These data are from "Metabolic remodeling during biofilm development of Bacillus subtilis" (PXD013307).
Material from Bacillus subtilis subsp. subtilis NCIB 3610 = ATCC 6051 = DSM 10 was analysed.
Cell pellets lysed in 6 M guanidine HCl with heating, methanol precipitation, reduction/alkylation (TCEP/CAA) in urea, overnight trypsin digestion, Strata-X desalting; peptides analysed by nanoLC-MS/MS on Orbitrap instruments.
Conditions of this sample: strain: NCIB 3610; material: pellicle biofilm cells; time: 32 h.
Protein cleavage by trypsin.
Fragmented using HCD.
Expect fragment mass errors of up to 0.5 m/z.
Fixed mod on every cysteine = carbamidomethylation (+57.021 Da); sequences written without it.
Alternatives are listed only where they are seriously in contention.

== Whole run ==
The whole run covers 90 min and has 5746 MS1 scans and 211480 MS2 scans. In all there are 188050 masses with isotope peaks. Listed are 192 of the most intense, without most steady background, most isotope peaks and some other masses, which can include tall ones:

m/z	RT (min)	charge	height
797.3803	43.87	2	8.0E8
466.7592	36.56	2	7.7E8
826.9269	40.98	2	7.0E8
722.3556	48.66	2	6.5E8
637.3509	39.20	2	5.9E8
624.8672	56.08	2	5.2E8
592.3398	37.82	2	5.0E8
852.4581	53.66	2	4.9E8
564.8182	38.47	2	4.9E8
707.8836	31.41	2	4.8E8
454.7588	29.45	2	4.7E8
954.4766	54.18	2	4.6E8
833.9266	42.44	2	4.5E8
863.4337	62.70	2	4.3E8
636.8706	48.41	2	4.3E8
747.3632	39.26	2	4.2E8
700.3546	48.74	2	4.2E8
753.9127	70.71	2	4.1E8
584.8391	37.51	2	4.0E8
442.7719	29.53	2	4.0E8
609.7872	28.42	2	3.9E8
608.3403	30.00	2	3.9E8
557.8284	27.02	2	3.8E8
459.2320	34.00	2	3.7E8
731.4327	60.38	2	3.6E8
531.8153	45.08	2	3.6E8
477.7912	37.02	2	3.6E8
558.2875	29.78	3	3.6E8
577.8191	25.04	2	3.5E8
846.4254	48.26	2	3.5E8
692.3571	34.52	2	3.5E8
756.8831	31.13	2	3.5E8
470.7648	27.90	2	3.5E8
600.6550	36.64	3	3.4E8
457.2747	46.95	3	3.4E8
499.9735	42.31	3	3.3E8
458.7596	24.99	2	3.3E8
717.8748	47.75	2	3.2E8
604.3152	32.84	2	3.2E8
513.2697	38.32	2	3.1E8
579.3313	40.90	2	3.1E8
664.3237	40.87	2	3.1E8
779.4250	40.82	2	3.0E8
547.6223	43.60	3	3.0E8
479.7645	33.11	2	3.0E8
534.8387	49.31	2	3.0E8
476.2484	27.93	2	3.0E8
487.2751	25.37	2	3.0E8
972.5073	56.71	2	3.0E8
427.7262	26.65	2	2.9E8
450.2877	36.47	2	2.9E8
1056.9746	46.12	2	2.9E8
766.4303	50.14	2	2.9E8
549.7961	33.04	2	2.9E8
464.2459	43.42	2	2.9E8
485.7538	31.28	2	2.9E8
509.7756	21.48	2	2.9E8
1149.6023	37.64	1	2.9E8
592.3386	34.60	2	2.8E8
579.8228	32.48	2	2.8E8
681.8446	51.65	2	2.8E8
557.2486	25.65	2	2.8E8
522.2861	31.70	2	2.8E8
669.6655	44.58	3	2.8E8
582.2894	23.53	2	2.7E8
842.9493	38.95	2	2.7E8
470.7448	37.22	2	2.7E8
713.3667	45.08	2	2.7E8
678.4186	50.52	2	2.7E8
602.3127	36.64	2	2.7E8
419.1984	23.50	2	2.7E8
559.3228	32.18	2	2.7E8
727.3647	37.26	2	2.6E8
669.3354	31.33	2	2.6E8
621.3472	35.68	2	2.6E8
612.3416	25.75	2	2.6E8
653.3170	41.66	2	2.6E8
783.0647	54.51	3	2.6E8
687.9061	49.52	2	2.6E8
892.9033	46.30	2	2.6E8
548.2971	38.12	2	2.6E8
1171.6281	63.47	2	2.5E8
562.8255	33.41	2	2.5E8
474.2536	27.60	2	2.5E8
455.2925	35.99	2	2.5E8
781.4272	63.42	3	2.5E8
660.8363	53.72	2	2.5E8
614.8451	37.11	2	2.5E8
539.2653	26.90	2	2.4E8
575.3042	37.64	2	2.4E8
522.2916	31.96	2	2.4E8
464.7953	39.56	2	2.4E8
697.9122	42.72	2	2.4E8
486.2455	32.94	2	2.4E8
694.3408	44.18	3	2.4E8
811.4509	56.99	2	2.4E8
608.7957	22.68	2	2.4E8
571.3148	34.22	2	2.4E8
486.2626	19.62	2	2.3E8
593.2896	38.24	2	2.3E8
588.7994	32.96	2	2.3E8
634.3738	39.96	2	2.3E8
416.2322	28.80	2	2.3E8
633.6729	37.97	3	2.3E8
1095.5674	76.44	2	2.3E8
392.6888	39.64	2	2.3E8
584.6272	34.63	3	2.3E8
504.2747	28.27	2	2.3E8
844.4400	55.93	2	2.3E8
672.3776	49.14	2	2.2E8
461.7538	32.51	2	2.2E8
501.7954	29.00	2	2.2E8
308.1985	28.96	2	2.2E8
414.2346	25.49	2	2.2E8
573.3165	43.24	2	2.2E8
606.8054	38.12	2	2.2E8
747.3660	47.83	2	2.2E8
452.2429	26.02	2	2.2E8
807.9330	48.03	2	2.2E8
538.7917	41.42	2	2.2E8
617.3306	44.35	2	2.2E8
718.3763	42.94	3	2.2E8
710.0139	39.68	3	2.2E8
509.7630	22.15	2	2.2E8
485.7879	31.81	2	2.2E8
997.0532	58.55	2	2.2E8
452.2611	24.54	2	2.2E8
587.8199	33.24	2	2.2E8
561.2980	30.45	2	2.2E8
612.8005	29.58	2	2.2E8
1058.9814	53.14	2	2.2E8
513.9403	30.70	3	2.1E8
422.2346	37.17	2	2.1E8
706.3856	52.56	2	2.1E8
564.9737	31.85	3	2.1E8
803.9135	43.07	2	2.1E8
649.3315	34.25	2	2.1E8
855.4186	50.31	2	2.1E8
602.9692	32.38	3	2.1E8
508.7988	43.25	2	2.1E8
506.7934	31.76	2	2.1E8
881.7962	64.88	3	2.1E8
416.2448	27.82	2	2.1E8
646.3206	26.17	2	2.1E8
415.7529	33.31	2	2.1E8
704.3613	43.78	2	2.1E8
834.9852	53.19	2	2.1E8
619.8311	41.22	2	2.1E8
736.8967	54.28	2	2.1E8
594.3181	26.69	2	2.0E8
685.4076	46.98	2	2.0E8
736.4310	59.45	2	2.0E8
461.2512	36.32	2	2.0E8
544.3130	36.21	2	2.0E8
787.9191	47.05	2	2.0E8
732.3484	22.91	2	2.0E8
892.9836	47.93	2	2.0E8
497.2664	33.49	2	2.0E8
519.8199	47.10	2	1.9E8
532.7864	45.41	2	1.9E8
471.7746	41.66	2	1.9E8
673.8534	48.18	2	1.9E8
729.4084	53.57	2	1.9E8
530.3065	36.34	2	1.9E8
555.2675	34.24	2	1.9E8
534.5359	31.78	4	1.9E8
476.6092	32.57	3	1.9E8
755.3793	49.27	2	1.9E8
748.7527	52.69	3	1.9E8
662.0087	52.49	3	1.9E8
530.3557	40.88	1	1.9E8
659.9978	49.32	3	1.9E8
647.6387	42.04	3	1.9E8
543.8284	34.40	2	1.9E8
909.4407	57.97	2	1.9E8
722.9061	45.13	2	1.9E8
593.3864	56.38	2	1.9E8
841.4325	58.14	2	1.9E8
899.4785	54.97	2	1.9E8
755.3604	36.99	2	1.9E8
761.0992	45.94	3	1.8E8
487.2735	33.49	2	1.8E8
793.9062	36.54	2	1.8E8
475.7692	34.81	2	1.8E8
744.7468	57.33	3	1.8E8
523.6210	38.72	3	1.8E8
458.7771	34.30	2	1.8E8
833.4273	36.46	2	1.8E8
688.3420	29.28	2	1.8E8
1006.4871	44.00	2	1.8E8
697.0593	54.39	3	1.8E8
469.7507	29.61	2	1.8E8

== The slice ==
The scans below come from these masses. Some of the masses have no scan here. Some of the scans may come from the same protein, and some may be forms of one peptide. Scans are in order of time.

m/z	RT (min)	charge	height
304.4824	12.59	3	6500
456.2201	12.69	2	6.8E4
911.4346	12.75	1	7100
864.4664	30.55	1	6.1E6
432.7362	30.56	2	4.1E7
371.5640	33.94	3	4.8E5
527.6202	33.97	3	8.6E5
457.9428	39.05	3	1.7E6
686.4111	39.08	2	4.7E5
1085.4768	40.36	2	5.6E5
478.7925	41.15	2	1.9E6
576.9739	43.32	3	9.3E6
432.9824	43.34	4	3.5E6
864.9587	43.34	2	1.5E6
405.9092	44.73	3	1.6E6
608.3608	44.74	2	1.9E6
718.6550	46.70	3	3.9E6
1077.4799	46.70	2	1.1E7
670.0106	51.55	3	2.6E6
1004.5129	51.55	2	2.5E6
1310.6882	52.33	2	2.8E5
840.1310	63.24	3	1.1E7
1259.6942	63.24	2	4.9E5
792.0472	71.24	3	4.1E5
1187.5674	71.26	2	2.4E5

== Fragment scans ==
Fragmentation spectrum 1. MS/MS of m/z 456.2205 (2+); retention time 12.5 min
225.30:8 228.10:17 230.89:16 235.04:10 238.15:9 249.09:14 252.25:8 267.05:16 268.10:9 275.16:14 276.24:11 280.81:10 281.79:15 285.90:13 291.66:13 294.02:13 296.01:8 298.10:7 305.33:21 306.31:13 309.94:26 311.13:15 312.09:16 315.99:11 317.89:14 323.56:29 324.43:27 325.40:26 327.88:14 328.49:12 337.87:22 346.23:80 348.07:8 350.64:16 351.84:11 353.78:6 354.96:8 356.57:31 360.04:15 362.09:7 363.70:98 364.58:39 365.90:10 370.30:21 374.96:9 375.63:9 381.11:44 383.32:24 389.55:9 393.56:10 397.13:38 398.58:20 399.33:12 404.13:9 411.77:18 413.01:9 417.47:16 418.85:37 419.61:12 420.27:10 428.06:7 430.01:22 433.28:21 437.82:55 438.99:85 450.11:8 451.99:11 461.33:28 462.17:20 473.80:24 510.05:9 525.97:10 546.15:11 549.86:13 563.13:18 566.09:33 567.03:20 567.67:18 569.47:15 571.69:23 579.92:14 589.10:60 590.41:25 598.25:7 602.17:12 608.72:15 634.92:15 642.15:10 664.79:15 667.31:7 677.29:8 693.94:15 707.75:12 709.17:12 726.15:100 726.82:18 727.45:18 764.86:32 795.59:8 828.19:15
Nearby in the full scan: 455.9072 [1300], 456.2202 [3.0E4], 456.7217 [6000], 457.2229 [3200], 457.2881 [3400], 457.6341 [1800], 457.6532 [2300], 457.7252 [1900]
Best match: GQHQDAGAK (confidence 0.99)
Peak labels: 275.16 y3; 346.23 y4; 589.10 y6; 726.15 y7; 363.70 y7++; 566.09 b5; 677.29 b7-NH3

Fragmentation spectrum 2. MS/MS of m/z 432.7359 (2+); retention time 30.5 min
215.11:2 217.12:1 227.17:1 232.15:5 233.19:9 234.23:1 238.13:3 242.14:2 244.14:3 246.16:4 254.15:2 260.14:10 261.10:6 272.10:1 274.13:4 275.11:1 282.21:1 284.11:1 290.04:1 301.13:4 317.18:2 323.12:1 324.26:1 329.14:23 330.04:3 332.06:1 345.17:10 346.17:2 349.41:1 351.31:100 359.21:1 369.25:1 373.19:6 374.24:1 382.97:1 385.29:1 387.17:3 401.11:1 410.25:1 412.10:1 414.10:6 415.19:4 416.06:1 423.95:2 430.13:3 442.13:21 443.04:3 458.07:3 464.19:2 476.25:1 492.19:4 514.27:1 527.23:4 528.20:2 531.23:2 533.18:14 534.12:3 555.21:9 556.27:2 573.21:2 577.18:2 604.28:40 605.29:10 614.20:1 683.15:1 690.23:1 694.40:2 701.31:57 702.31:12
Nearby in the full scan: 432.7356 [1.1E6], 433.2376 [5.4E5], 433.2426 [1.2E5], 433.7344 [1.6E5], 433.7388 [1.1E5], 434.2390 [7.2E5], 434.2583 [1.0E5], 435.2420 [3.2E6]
Best match: YPACILK (confidence 0.99)
Peak labels: 260.14 y2; 373.19 y3; 533.18 y4; 604.28 y5; 701.31 y6; 351.31 y6++; 261.10 b2; 492.19 b4; 242.14 y2-H2O; 233.19 a2; 464.19 a4; 577.18 a5; 374.24 y3 M+1; 534.12 y4 M+1; 702.31 y6 M+1

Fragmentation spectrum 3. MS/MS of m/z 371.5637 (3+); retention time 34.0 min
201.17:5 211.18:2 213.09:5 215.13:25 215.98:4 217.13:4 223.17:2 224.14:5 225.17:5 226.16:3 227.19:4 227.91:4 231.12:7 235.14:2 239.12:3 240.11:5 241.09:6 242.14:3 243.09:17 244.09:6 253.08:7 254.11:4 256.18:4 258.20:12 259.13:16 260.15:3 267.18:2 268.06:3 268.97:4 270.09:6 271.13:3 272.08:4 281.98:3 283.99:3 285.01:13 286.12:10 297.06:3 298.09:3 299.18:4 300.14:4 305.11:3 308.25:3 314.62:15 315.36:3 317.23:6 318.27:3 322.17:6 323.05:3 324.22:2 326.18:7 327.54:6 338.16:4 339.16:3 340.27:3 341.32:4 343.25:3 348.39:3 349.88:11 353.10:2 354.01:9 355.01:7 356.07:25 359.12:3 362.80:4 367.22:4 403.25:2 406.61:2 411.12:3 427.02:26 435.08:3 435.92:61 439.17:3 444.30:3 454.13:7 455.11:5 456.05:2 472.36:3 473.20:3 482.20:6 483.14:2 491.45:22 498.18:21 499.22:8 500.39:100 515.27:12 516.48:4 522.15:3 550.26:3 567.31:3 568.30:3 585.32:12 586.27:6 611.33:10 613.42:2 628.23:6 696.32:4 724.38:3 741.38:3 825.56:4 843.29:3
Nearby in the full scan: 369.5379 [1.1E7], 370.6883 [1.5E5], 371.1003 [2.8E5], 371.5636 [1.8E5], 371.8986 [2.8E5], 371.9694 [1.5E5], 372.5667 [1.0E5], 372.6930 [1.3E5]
Best match: IEELIAIRR (confidence 0.99)
Peak labels: 444.30 y3; 515.27 y4; 258.20 y4++; 314.62 y5++; 435.92 y7++; 500.39 y8++; 611.33 y5-NH3; 427.02 y7-H2O++; 491.45 y8-H2O++; 215.13 a2; 243.09 b2 or b4++

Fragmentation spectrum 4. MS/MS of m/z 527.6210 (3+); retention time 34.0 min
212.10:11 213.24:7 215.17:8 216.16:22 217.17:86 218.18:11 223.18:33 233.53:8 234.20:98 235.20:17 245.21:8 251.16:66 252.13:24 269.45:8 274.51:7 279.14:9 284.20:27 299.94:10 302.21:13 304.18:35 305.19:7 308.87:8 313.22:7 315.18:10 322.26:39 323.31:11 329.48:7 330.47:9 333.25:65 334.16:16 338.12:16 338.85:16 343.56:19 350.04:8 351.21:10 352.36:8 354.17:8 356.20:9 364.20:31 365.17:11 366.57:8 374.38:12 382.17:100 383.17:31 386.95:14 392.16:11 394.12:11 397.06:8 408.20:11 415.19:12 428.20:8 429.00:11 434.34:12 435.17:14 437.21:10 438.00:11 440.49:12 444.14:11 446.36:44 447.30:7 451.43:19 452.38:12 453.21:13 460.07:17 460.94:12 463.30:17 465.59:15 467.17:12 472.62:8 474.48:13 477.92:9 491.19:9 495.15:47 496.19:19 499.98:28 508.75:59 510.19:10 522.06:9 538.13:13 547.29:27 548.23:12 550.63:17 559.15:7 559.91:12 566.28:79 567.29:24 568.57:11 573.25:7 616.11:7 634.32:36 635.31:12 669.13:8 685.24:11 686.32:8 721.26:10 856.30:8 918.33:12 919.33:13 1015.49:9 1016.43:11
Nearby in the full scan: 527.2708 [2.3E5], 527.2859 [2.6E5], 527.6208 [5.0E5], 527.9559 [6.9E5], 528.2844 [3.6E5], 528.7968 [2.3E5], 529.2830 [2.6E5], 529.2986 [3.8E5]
Best match: MIHLAPNTS(-18.01)STIVSK (confidence 0.60); MIHLAPNT(-18.01)SSTIVSK (confidence 0.25)
The doubt is over which residue is modified.
Peak labels under the best match: 234.20 y2; 333.25 y3; 446.36 y4; 547.29 y5; 634.32 y6; 1015.49 y10; 669.13 y13++; 245.21 b2; 382.17 b3; 495.15 b4; 566.28 b5; 474.48 b9++; 315.18 y3-H2O; 364.20 b3-H2O; 1016.43 b10-H2O; 217.17 a2; 354.17 a3; 508.75 y10++ or b10-H2O++; 365.17 b3-H2O M+1; 383.17 b3 M+1; 447.30 y4 M+1; 496.19 b4 M+1; 548.23 y5 M+1; 567.29 b5 M+1; 635.31 y6 M+1

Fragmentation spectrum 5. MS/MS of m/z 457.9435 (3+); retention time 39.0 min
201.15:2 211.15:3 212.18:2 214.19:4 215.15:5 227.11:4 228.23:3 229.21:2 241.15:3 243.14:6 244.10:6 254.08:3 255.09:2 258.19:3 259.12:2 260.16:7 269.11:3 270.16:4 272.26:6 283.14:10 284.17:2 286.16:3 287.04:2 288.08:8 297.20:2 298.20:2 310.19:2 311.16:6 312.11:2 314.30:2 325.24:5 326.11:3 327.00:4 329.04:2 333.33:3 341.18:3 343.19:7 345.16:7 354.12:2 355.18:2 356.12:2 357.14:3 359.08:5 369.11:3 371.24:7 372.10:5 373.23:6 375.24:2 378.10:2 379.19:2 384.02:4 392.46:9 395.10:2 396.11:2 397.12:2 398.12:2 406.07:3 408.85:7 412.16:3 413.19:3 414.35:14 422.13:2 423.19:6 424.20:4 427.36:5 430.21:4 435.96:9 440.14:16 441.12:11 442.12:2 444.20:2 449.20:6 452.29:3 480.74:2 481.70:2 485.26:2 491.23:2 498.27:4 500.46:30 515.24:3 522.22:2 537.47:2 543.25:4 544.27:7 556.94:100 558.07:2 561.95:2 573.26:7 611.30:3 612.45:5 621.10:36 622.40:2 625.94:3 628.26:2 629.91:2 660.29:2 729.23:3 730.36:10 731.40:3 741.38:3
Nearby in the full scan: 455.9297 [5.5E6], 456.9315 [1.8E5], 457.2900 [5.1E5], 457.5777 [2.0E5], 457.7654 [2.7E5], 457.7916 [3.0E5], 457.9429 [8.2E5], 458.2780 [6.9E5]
Relative to scan 3, this peptide measures about 259.14 Da heavier. The peaks in common include scan 3's y4, y7++ and y8++.
Best match: MKIEELIAIRR (confidence 0.99)
Peak labels: 515.24 y4; 435.96 y7++; 500.46 y8++; 556.94 y9++; 621.10 y10++; 414.35 y10+++; 260.16 b2; 373.23 b3

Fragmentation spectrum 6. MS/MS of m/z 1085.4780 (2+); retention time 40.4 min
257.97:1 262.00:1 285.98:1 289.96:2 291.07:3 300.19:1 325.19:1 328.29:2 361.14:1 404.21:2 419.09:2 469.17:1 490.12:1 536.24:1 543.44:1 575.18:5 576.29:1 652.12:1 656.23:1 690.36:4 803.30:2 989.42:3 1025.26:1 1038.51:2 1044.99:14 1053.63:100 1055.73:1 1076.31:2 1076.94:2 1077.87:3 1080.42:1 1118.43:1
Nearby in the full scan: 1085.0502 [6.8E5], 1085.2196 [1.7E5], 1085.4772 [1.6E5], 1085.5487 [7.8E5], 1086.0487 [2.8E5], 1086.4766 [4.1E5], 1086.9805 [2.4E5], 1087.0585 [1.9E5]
Best match: TVCEENATM(+15.99)EWIDGNIGSK (confidence 0.90)
Peak labels: 291.07 y3; 404.21 y4; 575.18 y6; 690.36 y7; 803.30 y8; 989.42 y9; 576.29 y6 M+1

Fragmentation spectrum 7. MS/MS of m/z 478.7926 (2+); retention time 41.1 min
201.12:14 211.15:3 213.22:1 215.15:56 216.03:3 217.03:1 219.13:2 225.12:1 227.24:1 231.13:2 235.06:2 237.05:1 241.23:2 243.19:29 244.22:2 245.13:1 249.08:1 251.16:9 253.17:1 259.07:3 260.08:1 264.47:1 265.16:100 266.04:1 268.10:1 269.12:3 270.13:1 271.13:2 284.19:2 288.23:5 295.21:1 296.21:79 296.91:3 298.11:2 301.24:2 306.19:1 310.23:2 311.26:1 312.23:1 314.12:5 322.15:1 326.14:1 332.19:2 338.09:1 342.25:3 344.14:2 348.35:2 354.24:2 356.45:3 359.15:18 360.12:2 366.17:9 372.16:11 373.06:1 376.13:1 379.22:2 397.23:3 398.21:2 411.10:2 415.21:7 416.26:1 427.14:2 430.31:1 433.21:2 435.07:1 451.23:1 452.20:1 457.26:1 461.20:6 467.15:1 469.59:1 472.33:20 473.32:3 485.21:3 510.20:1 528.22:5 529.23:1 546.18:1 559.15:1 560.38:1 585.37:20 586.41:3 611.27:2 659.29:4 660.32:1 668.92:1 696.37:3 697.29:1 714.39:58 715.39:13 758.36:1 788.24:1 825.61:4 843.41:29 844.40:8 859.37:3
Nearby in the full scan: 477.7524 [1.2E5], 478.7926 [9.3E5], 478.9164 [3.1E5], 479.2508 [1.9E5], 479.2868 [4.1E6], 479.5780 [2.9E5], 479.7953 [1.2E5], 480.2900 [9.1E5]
Best match: IEELIAIR (confidence 0.99)
Peak labels: 288.23 y2; 359.15 y3; 472.33 y4; 585.37 y5; 714.39 y6; 843.41 y7; 243.19 b2; 372.16 b3; 485.21 b4; 271.13 y2-NH3; 342.25 y3-NH3; 696.37 y6-H2O; 215.15 a2; 360.12 y3 M+1; 373.06 b3 M+1; 473.32 y4 M+1; 586.41 y5 M+1; 697.29 y6-H2O M+1; 715.39 y6 M+1; 844.40 y7 M+1

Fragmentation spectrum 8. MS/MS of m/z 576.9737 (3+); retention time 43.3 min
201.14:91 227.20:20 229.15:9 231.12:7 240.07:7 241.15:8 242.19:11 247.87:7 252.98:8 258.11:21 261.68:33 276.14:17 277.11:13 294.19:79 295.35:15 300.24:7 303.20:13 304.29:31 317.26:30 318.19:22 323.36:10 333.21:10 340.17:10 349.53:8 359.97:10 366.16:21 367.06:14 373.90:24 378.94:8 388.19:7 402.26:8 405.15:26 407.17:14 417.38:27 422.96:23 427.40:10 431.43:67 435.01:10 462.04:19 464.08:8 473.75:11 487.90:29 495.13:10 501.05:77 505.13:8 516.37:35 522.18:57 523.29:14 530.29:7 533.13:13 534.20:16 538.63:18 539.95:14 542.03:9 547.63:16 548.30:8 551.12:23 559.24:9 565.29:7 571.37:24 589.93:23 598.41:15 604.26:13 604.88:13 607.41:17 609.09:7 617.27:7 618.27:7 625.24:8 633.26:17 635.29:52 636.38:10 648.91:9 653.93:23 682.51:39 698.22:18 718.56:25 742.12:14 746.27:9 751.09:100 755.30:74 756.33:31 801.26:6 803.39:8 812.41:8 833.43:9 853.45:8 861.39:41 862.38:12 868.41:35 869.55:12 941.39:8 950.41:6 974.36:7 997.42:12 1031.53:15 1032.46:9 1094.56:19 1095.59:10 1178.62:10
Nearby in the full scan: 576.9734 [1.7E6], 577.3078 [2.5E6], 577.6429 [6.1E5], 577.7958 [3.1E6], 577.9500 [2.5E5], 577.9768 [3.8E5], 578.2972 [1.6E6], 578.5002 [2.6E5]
Best match: DLHRIPELGFQEFK (confidence 0.99)
Peak labels: 294.19 y2; 551.12 y4; 698.22 y5; 349.53 y5++; 755.30 y6; 868.41 y7; 435.01 y7++; 997.42 y8; 1094.56 y9; 547.63 y9++; 604.26 y10++; 682.51 y11++; 751.09 y12++; 501.05 y12+++; 229.15 b2; 366.16 b3; 522.18 b4; 261.68 b4++; 635.29 b5; 861.39 b7; 431.43 b7++; 974.36 b8; 487.90 b8++; 1031.53 b9; 516.37 b9++; 1178.62 b10; 589.93 b10++; 653.93 b11++; 718.56 b12++; 405.15 y3-H2O; 534.20 y4-NH3; 617.27 b5-H2O; 618.27 b5-NH3; 201.14 a2; 276.14 y2-H2O or y4++; 523.29 b4 M+1; 636.38 b5 M+1; 756.33 y6 M+1; 862.38 b7 M+1; 869.55 y7 M+1; 1032.46 b9 M+1; 1095.59 y9 M+1

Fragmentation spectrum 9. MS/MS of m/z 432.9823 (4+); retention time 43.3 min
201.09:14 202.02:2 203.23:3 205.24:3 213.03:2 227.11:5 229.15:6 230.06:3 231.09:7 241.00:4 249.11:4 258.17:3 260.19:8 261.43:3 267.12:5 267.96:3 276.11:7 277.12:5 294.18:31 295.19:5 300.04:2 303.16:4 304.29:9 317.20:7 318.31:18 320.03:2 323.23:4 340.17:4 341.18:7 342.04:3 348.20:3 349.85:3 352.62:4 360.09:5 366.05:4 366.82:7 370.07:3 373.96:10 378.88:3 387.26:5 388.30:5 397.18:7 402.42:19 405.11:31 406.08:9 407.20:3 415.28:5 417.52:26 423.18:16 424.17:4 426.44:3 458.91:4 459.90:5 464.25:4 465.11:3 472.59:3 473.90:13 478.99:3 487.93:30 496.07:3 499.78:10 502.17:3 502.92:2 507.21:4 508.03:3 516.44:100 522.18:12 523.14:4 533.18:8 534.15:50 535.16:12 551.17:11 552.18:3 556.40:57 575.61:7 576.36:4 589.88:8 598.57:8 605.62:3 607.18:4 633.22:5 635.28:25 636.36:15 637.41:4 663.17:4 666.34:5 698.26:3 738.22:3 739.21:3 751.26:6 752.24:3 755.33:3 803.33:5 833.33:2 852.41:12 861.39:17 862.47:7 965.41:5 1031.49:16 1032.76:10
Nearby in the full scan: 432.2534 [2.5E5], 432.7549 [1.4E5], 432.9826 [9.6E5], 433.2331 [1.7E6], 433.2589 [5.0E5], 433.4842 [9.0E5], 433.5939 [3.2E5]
The same neutral mass as scan 8, at another charge and at about the same time. Shared peaks include that scan's b7, b8++, b9, b9++, y2, y4, y5 and y6.
Best match: DLHRIPELGFQEFK (confidence 0.99)
Peak labels: 294.18 y2; 423.18 y3; 551.17 y4; 698.26 y5; 755.33 y6; 366.05 b3; 522.18 b4; 635.28 b5; 318.31 b5++; 861.39 b7; 487.93 b8++; 1031.49 b9; 516.44 b9++; 405.11 y3-H2O; 534.15 y4-NH3; 201.09 a2; 424.17 y3 M+1; 523.14 b4 M+1; 535.16 y4-NH3 M+1; 552.18 y4 M+1; 862.47 b7 M+1

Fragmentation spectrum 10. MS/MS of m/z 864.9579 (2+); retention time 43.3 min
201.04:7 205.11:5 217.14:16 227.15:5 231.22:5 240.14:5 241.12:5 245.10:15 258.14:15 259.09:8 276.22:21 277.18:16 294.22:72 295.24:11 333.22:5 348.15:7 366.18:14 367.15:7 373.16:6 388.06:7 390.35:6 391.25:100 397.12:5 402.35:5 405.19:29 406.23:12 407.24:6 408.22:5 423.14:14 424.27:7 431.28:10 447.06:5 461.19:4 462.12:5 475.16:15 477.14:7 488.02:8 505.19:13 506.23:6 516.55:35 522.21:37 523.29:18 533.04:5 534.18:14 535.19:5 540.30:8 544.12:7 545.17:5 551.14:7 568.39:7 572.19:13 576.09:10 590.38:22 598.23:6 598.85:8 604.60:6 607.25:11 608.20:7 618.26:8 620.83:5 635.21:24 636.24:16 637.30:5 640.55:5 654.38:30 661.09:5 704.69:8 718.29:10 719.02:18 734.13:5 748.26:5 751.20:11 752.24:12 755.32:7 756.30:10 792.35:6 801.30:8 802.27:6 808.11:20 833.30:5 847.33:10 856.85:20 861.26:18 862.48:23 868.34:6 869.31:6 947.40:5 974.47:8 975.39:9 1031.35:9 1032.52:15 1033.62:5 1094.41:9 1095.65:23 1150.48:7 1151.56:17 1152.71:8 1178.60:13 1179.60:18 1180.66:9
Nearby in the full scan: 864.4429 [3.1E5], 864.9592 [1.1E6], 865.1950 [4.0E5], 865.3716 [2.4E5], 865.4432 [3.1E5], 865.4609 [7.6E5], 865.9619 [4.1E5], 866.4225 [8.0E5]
Same neutral mass as scan 9, at another charge and at about the same time. The peaks in common include that scan's b5, b7, b9, b9++, y2, y3, y4 and y6.
Best match: DLHRIPELGFQEFK (confidence 0.99)
Peak labels: 294.22 y2; 423.14 y3; 551.14 y4; 755.32 y6; 868.34 y7; 1094.41 y9; 366.18 b3; 522.21 b4; 635.21 b5; 861.26 b7; 431.28 b7++; 974.47 b8; 1031.35 b9; 516.55 b9++; 1178.60 b10; 405.19 y3-H2O; 534.18 y4-NH3; 348.15 b3-H2O; 505.19 b4-NH3; 618.26 b5-NH3; 201.04 a2; 607.25 a5; 506.23 b4-NH3 M+1; 523.29 b4 M+1; 535.19 y4-NH3 M+1

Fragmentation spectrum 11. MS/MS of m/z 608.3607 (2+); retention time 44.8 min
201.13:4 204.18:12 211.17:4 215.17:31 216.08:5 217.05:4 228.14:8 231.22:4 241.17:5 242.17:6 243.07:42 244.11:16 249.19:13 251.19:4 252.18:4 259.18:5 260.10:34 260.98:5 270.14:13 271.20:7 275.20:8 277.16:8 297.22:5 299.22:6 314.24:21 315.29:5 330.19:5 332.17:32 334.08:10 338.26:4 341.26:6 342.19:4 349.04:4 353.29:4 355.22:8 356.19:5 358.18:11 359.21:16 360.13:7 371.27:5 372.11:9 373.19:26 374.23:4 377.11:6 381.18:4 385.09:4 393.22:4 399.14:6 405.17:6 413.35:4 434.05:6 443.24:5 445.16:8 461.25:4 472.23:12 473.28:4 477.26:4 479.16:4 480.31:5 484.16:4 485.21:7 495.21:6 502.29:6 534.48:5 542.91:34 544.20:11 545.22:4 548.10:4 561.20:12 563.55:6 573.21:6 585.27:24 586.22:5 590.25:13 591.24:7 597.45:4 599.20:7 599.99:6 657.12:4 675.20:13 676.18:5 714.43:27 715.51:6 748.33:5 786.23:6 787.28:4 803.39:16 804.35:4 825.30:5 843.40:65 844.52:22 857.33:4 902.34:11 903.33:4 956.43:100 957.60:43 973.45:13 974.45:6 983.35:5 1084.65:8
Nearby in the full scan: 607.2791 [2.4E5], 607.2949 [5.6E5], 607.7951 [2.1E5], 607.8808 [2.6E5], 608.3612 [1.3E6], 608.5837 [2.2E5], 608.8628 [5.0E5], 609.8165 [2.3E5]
Compared with scan 5, the neutral mass is about 156.10 Da lighter. The peaks in common include scan 5's b2 and b3. Shifted by that mass, divided by the ion's charge: scan 5's y4 to 359.21 (y3 here), y7++ to 358.18 (y6++ here), y10++ to 542.91 (y9++ here).
Best match: MKIEELIAIR (confidence 0.99)
Peak labels: 359.21 y3; 472.23 y4; 585.27 y5; 714.43 y6; 358.18 y6++; 843.40 y7; 956.43 y8; 1084.65 y9; 542.91 y9++; 260.10 b2; 373.19 b3; 502.29 b4; 857.33 b7; 270.14 y2-H2O; 242.17 b2-H2O; 243.07 b2-NH3; 355.22 b3-H2O; 484.16 b4-H2O; 485.21 b4-NH3; 374.23 b3 M+1; 473.28 y4 M+1; 586.22 y5 M+1; 715.51 y6 M+1; 844.52 y7 M+1; 957.60 y8 M+1

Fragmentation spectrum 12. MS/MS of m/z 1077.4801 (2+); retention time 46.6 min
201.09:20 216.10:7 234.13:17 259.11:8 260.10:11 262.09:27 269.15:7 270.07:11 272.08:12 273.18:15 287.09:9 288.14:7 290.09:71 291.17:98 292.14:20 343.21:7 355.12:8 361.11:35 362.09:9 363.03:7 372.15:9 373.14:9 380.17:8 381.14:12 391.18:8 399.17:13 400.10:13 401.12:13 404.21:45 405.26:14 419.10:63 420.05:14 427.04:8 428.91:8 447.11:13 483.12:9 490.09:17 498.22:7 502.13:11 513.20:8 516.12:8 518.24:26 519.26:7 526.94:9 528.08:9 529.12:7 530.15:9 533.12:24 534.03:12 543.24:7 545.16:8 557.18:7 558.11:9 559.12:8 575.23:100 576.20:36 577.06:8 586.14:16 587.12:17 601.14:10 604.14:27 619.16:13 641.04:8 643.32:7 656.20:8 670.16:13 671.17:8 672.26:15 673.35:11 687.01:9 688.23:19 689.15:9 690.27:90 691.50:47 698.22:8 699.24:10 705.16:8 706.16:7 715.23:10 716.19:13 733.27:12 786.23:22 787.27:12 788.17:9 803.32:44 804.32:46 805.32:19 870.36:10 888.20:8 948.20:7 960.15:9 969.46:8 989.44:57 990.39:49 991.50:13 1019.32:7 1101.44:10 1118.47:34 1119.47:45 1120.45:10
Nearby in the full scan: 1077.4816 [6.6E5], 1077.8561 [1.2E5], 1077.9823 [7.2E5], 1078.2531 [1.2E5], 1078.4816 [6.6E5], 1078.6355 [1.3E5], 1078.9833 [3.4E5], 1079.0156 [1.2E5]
Compared with scan 6, the neutral mass is about 16.00 Da lighter. Recurring here: that scan's y3, y4, y6, y7, y8 and y9.
Best match: TVCEENATMEWIDGNIGSK (confidence 0.99)
Peak labels: 234.13 y2; 291.17 y3; 404.21 y4; 518.24 y5; 575.23 y6; 690.27 y7; 803.32 y8; 989.44 y9; 1118.47 y10; 201.09 b2; 361.11 b3; 490.09 b4; 619.16 b5; 733.27 b6; 804.32 b7; 216.10 y2-H2O; 557.18 y6-H2O; 672.26 y7-H2O; 1101.44 y10-NH3; 343.21 b3-H2O; 601.14 b5-H2O; 715.23 b6-H2O; 716.19 b6-NH3; 786.23 b7-H2O; 888.20 b8-NH3; 1019.32 b9-NH3; 705.16 a6; 362.09 b3 M+1; 405.26 y4 M+1; 519.26 y5 M+1; 576.20 y6 M+1; 805.32 b7 M+1

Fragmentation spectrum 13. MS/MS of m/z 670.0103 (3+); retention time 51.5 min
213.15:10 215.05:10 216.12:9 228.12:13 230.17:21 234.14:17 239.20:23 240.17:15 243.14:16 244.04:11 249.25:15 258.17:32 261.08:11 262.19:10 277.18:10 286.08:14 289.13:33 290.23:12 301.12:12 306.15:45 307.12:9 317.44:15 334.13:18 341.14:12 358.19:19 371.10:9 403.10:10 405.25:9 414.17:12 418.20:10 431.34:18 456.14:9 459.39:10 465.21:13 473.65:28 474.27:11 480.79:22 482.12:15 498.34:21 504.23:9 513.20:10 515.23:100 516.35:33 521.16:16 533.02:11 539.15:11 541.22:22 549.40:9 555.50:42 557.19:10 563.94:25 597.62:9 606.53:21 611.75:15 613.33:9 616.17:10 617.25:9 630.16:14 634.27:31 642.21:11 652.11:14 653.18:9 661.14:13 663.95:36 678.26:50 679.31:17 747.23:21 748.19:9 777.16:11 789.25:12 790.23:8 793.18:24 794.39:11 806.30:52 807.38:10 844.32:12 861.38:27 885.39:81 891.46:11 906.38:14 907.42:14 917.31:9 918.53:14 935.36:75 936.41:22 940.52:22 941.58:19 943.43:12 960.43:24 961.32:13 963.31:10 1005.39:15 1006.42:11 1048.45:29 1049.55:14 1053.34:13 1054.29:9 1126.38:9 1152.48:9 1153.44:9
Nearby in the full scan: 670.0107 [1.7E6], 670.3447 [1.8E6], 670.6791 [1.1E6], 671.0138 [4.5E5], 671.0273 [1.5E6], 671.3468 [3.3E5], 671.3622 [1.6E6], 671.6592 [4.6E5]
Best match: TQQYLLNVLEQYPQDR (confidence 0.99)
Peak labels: 418.20 y3; 515.23 y4; 258.17 y4++; 678.26 y5; 806.30 y6; 935.36 y7; 1048.45 y8; 358.19 b3; 521.16 b4; 634.27 b5; 861.38 b7; 960.43 b8; 480.79 b8++; 789.25 y6-NH3; 341.14 b3-NH3; 844.32 b7-NH3; 747.23 b12++ or b6; 917.31 y7-H2O or b15++; 663.95 precursor-H2O+++; 516.35 y4 M+1; 679.31 y5 M+1; 807.38 y6 M+1; 936.41 y7 M+1; 961.32 b8 M+1; 1049.55 y8 M+1

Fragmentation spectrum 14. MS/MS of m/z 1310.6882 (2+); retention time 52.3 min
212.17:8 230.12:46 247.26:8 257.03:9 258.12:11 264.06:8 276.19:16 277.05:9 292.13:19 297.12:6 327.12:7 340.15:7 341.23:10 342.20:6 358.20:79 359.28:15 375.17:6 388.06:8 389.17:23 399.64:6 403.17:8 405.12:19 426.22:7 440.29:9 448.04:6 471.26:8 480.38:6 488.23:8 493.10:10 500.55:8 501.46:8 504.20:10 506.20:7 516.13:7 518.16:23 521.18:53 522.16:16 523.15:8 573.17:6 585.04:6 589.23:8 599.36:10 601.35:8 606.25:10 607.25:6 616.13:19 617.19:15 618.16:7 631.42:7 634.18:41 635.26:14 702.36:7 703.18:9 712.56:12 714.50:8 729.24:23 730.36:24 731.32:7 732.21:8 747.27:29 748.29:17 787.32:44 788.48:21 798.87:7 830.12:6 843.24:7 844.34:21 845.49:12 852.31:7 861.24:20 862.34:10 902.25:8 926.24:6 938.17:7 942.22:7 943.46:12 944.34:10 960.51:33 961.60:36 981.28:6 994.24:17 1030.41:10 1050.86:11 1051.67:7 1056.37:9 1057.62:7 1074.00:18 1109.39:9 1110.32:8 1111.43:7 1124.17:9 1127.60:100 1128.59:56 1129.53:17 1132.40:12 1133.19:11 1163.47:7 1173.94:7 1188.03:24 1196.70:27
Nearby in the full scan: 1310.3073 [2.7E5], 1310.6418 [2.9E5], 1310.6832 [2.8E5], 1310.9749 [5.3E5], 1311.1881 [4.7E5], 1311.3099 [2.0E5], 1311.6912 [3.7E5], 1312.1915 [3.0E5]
Against scan 13, the neutral mass is about 612.35 Da heavier. The peaks in common include scan 13's b3, b4, b5, b7 and b8. Moved by the same mass: that scan's y3 to 1030.41 (y8 here), y4 to 1127.60 (y9 here).
Best match: TQQYLLNVLEQYPQDRIEIEK (confidence 0.99)
Peak labels: 276.19 y2; 389.17 y3; 518.16 y4; 631.42 y5; 787.32 y6; 902.25 y7; 1030.41 y8; 1127.60 y9; 994.24 y16++; 230.12 b2; 358.20 b3; 521.18 b4; 634.18 b5; 747.27 b6; 861.24 b7; 960.51 b8; 258.12 y2-H2O; 212.17 b2-H2O; 340.15 b3-H2O; 341.23 b3-NH3; 504.20 b4-NH3; 616.13 b5-H2O; 729.24 b6-H2O; 730.36 b6-NH3; 843.24 b7-H2O; 844.34 b7-NH3; 943.46 b8-NH3; 1056.37 b9-NH3; 493.10 a4; 606.25 a5; 359.28 b3 M+1; 522.16 b4 M+1; 635.26 b5 M+1; 731.32 b6-NH3 M+1; 748.29 b6 M+1; 788.48 y6 M+1; 845.49 b7-NH3 M+1; 862.34 b7 M+1; 1128.59 y9 M+1

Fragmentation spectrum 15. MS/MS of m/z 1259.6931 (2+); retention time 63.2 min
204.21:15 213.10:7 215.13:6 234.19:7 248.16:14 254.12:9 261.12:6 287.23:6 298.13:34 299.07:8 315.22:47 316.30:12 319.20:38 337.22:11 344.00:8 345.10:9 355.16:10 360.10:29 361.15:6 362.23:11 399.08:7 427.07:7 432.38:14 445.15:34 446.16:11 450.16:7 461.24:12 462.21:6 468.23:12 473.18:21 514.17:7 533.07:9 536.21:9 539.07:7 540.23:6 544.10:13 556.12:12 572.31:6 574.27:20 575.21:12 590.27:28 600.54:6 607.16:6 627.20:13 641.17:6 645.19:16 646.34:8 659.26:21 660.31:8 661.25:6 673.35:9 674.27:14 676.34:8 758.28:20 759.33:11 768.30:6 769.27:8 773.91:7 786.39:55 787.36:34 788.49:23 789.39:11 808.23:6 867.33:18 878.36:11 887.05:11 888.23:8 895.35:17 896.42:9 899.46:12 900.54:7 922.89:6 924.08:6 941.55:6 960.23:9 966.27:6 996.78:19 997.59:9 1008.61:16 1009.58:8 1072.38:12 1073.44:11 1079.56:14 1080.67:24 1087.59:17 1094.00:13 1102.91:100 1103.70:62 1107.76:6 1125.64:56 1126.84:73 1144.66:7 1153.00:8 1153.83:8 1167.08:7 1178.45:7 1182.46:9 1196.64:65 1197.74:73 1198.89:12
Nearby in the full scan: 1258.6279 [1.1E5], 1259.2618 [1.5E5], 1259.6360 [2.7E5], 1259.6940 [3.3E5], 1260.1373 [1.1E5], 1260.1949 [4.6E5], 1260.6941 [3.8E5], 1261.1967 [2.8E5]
Best match: WQPDFITALHIAPELPVGTIATK (confidence 0.99)
Peak labels: 248.16 y2; 319.20 y3; 432.38 y4; 590.27 y6; 786.39 y8; 899.46 y9; 1125.64 y11; 1196.64 y12; 996.78 y19++; 1102.91 y21++; 315.22 b2; 674.27 b5; 1072.38 b9; 572.31 y6-H2O; 1107.76 y11-H2O; 298.13 b2-NH3; 769.27 b6-H2O; 941.55 b8-H2O; 287.23 a2; 900.54 y9 M+1

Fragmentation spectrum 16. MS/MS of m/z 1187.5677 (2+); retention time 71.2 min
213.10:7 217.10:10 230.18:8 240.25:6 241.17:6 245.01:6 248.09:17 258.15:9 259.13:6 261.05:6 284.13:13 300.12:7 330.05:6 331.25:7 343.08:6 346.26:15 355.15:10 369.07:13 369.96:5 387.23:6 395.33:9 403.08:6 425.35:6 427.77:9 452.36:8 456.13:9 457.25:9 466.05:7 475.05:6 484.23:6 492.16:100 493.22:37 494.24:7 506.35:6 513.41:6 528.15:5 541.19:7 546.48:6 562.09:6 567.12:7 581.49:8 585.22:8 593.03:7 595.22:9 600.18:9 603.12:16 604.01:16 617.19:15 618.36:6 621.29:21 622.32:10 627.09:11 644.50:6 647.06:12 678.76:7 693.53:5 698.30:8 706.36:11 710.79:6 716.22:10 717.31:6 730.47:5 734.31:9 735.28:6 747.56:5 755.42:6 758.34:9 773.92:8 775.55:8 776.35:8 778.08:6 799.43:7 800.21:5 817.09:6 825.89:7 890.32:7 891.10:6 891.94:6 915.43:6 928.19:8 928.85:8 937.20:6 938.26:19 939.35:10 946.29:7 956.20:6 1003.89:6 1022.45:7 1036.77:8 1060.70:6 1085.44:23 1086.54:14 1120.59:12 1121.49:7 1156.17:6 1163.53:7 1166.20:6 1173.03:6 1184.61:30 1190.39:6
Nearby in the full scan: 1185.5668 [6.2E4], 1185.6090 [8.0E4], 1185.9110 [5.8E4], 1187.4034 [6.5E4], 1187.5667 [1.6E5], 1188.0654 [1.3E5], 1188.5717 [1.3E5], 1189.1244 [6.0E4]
Best match: GISEEEATEMIVM(+15.99)GFIEPFTK (confidence 0.99)
Peak labels: 248.09 y2; 492.16 y4; 621.29 y5; 734.31 y6; 1085.44 y9; 1184.61 y10; 258.15 b3; 387.23 b4; 716.22 b7; 946.29 b9; 1190.39 b11; 369.07 b4-H2O; 627.09 b6-H2O; 698.30 b7-H2O; 617.19 a6; 493.22 y4 M+1; 622.32 y5 M+1; 735.28 y6 M+1; 1086.54 y9 M+1

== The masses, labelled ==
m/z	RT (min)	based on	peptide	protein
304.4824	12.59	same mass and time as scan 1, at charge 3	GQHQDAGAK	sufB
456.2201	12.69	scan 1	GQHQDAGAK	sufB
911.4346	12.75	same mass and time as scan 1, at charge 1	GQHQDAGAK	sufB
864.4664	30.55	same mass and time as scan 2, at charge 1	YPACILK	sufB
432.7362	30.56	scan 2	YPACILK	sufB
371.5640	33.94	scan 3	IEELIAIRR	ykuR
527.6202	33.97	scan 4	MIHLAPNTS(-18.01)STIVSK (site uncertain)	sufB
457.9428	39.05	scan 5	MKIEELIAIRR	ykuR
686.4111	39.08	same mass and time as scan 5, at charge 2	MKIEELIAIRR	ykuR
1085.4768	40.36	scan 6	TVCEENATM(+15.99)EWIDGNIGSK	sufB
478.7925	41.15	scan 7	IEELIAIR	ykuR
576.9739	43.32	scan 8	DLHRIPELGFQEFK	ykuR
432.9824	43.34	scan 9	DLHRIPELGFQEFK	ykuR
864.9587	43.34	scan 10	DLHRIPELGFQEFK	ykuR
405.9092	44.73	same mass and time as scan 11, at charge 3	MKIEELIAIR	ykuR
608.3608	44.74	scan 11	MKIEELIAIR	ykuR
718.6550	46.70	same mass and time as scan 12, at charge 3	TVCEENATMEWIDGNIGSK	sufB
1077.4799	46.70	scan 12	TVCEENATMEWIDGNIGSK	sufB
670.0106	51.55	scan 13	TQQYLLNVLEQYPQDR	ykuR
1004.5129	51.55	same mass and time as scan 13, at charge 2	TQQYLLNVLEQYPQDR	ykuR
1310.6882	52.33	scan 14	TQQYLLNVLEQYPQDRIEIEK	ykuR
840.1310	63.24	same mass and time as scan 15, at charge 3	WQPDFITALHIAPELPVGTIATK	ykuR
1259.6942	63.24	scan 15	WQPDFITALHIAPELPVGTIATK	ykuR
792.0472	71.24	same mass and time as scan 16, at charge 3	GISEEEATEMIVM(+15.99)GFIEPFTK	sufB
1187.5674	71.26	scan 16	GISEEEATEMIVM(+15.99)GFIEPFTK	sufB

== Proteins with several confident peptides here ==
- Scans 1, 2, 4, 6, 12 and 16: 5 peptides of Iron-sulfur cluster assembly protein SufB (sufB, O32162). These scans cover residues 276-294, 299-305, 322-345 and 422-442 of its 465 residues.
- Scans 3, 5, 7, 8, 9, 10, 11, 13, 14 and 15: 8 peptides of N-acetyldiaminopimelate deacetylase (ykuR, O34916). These scans cover residues 1-46 and 145-167 of its 374 residues.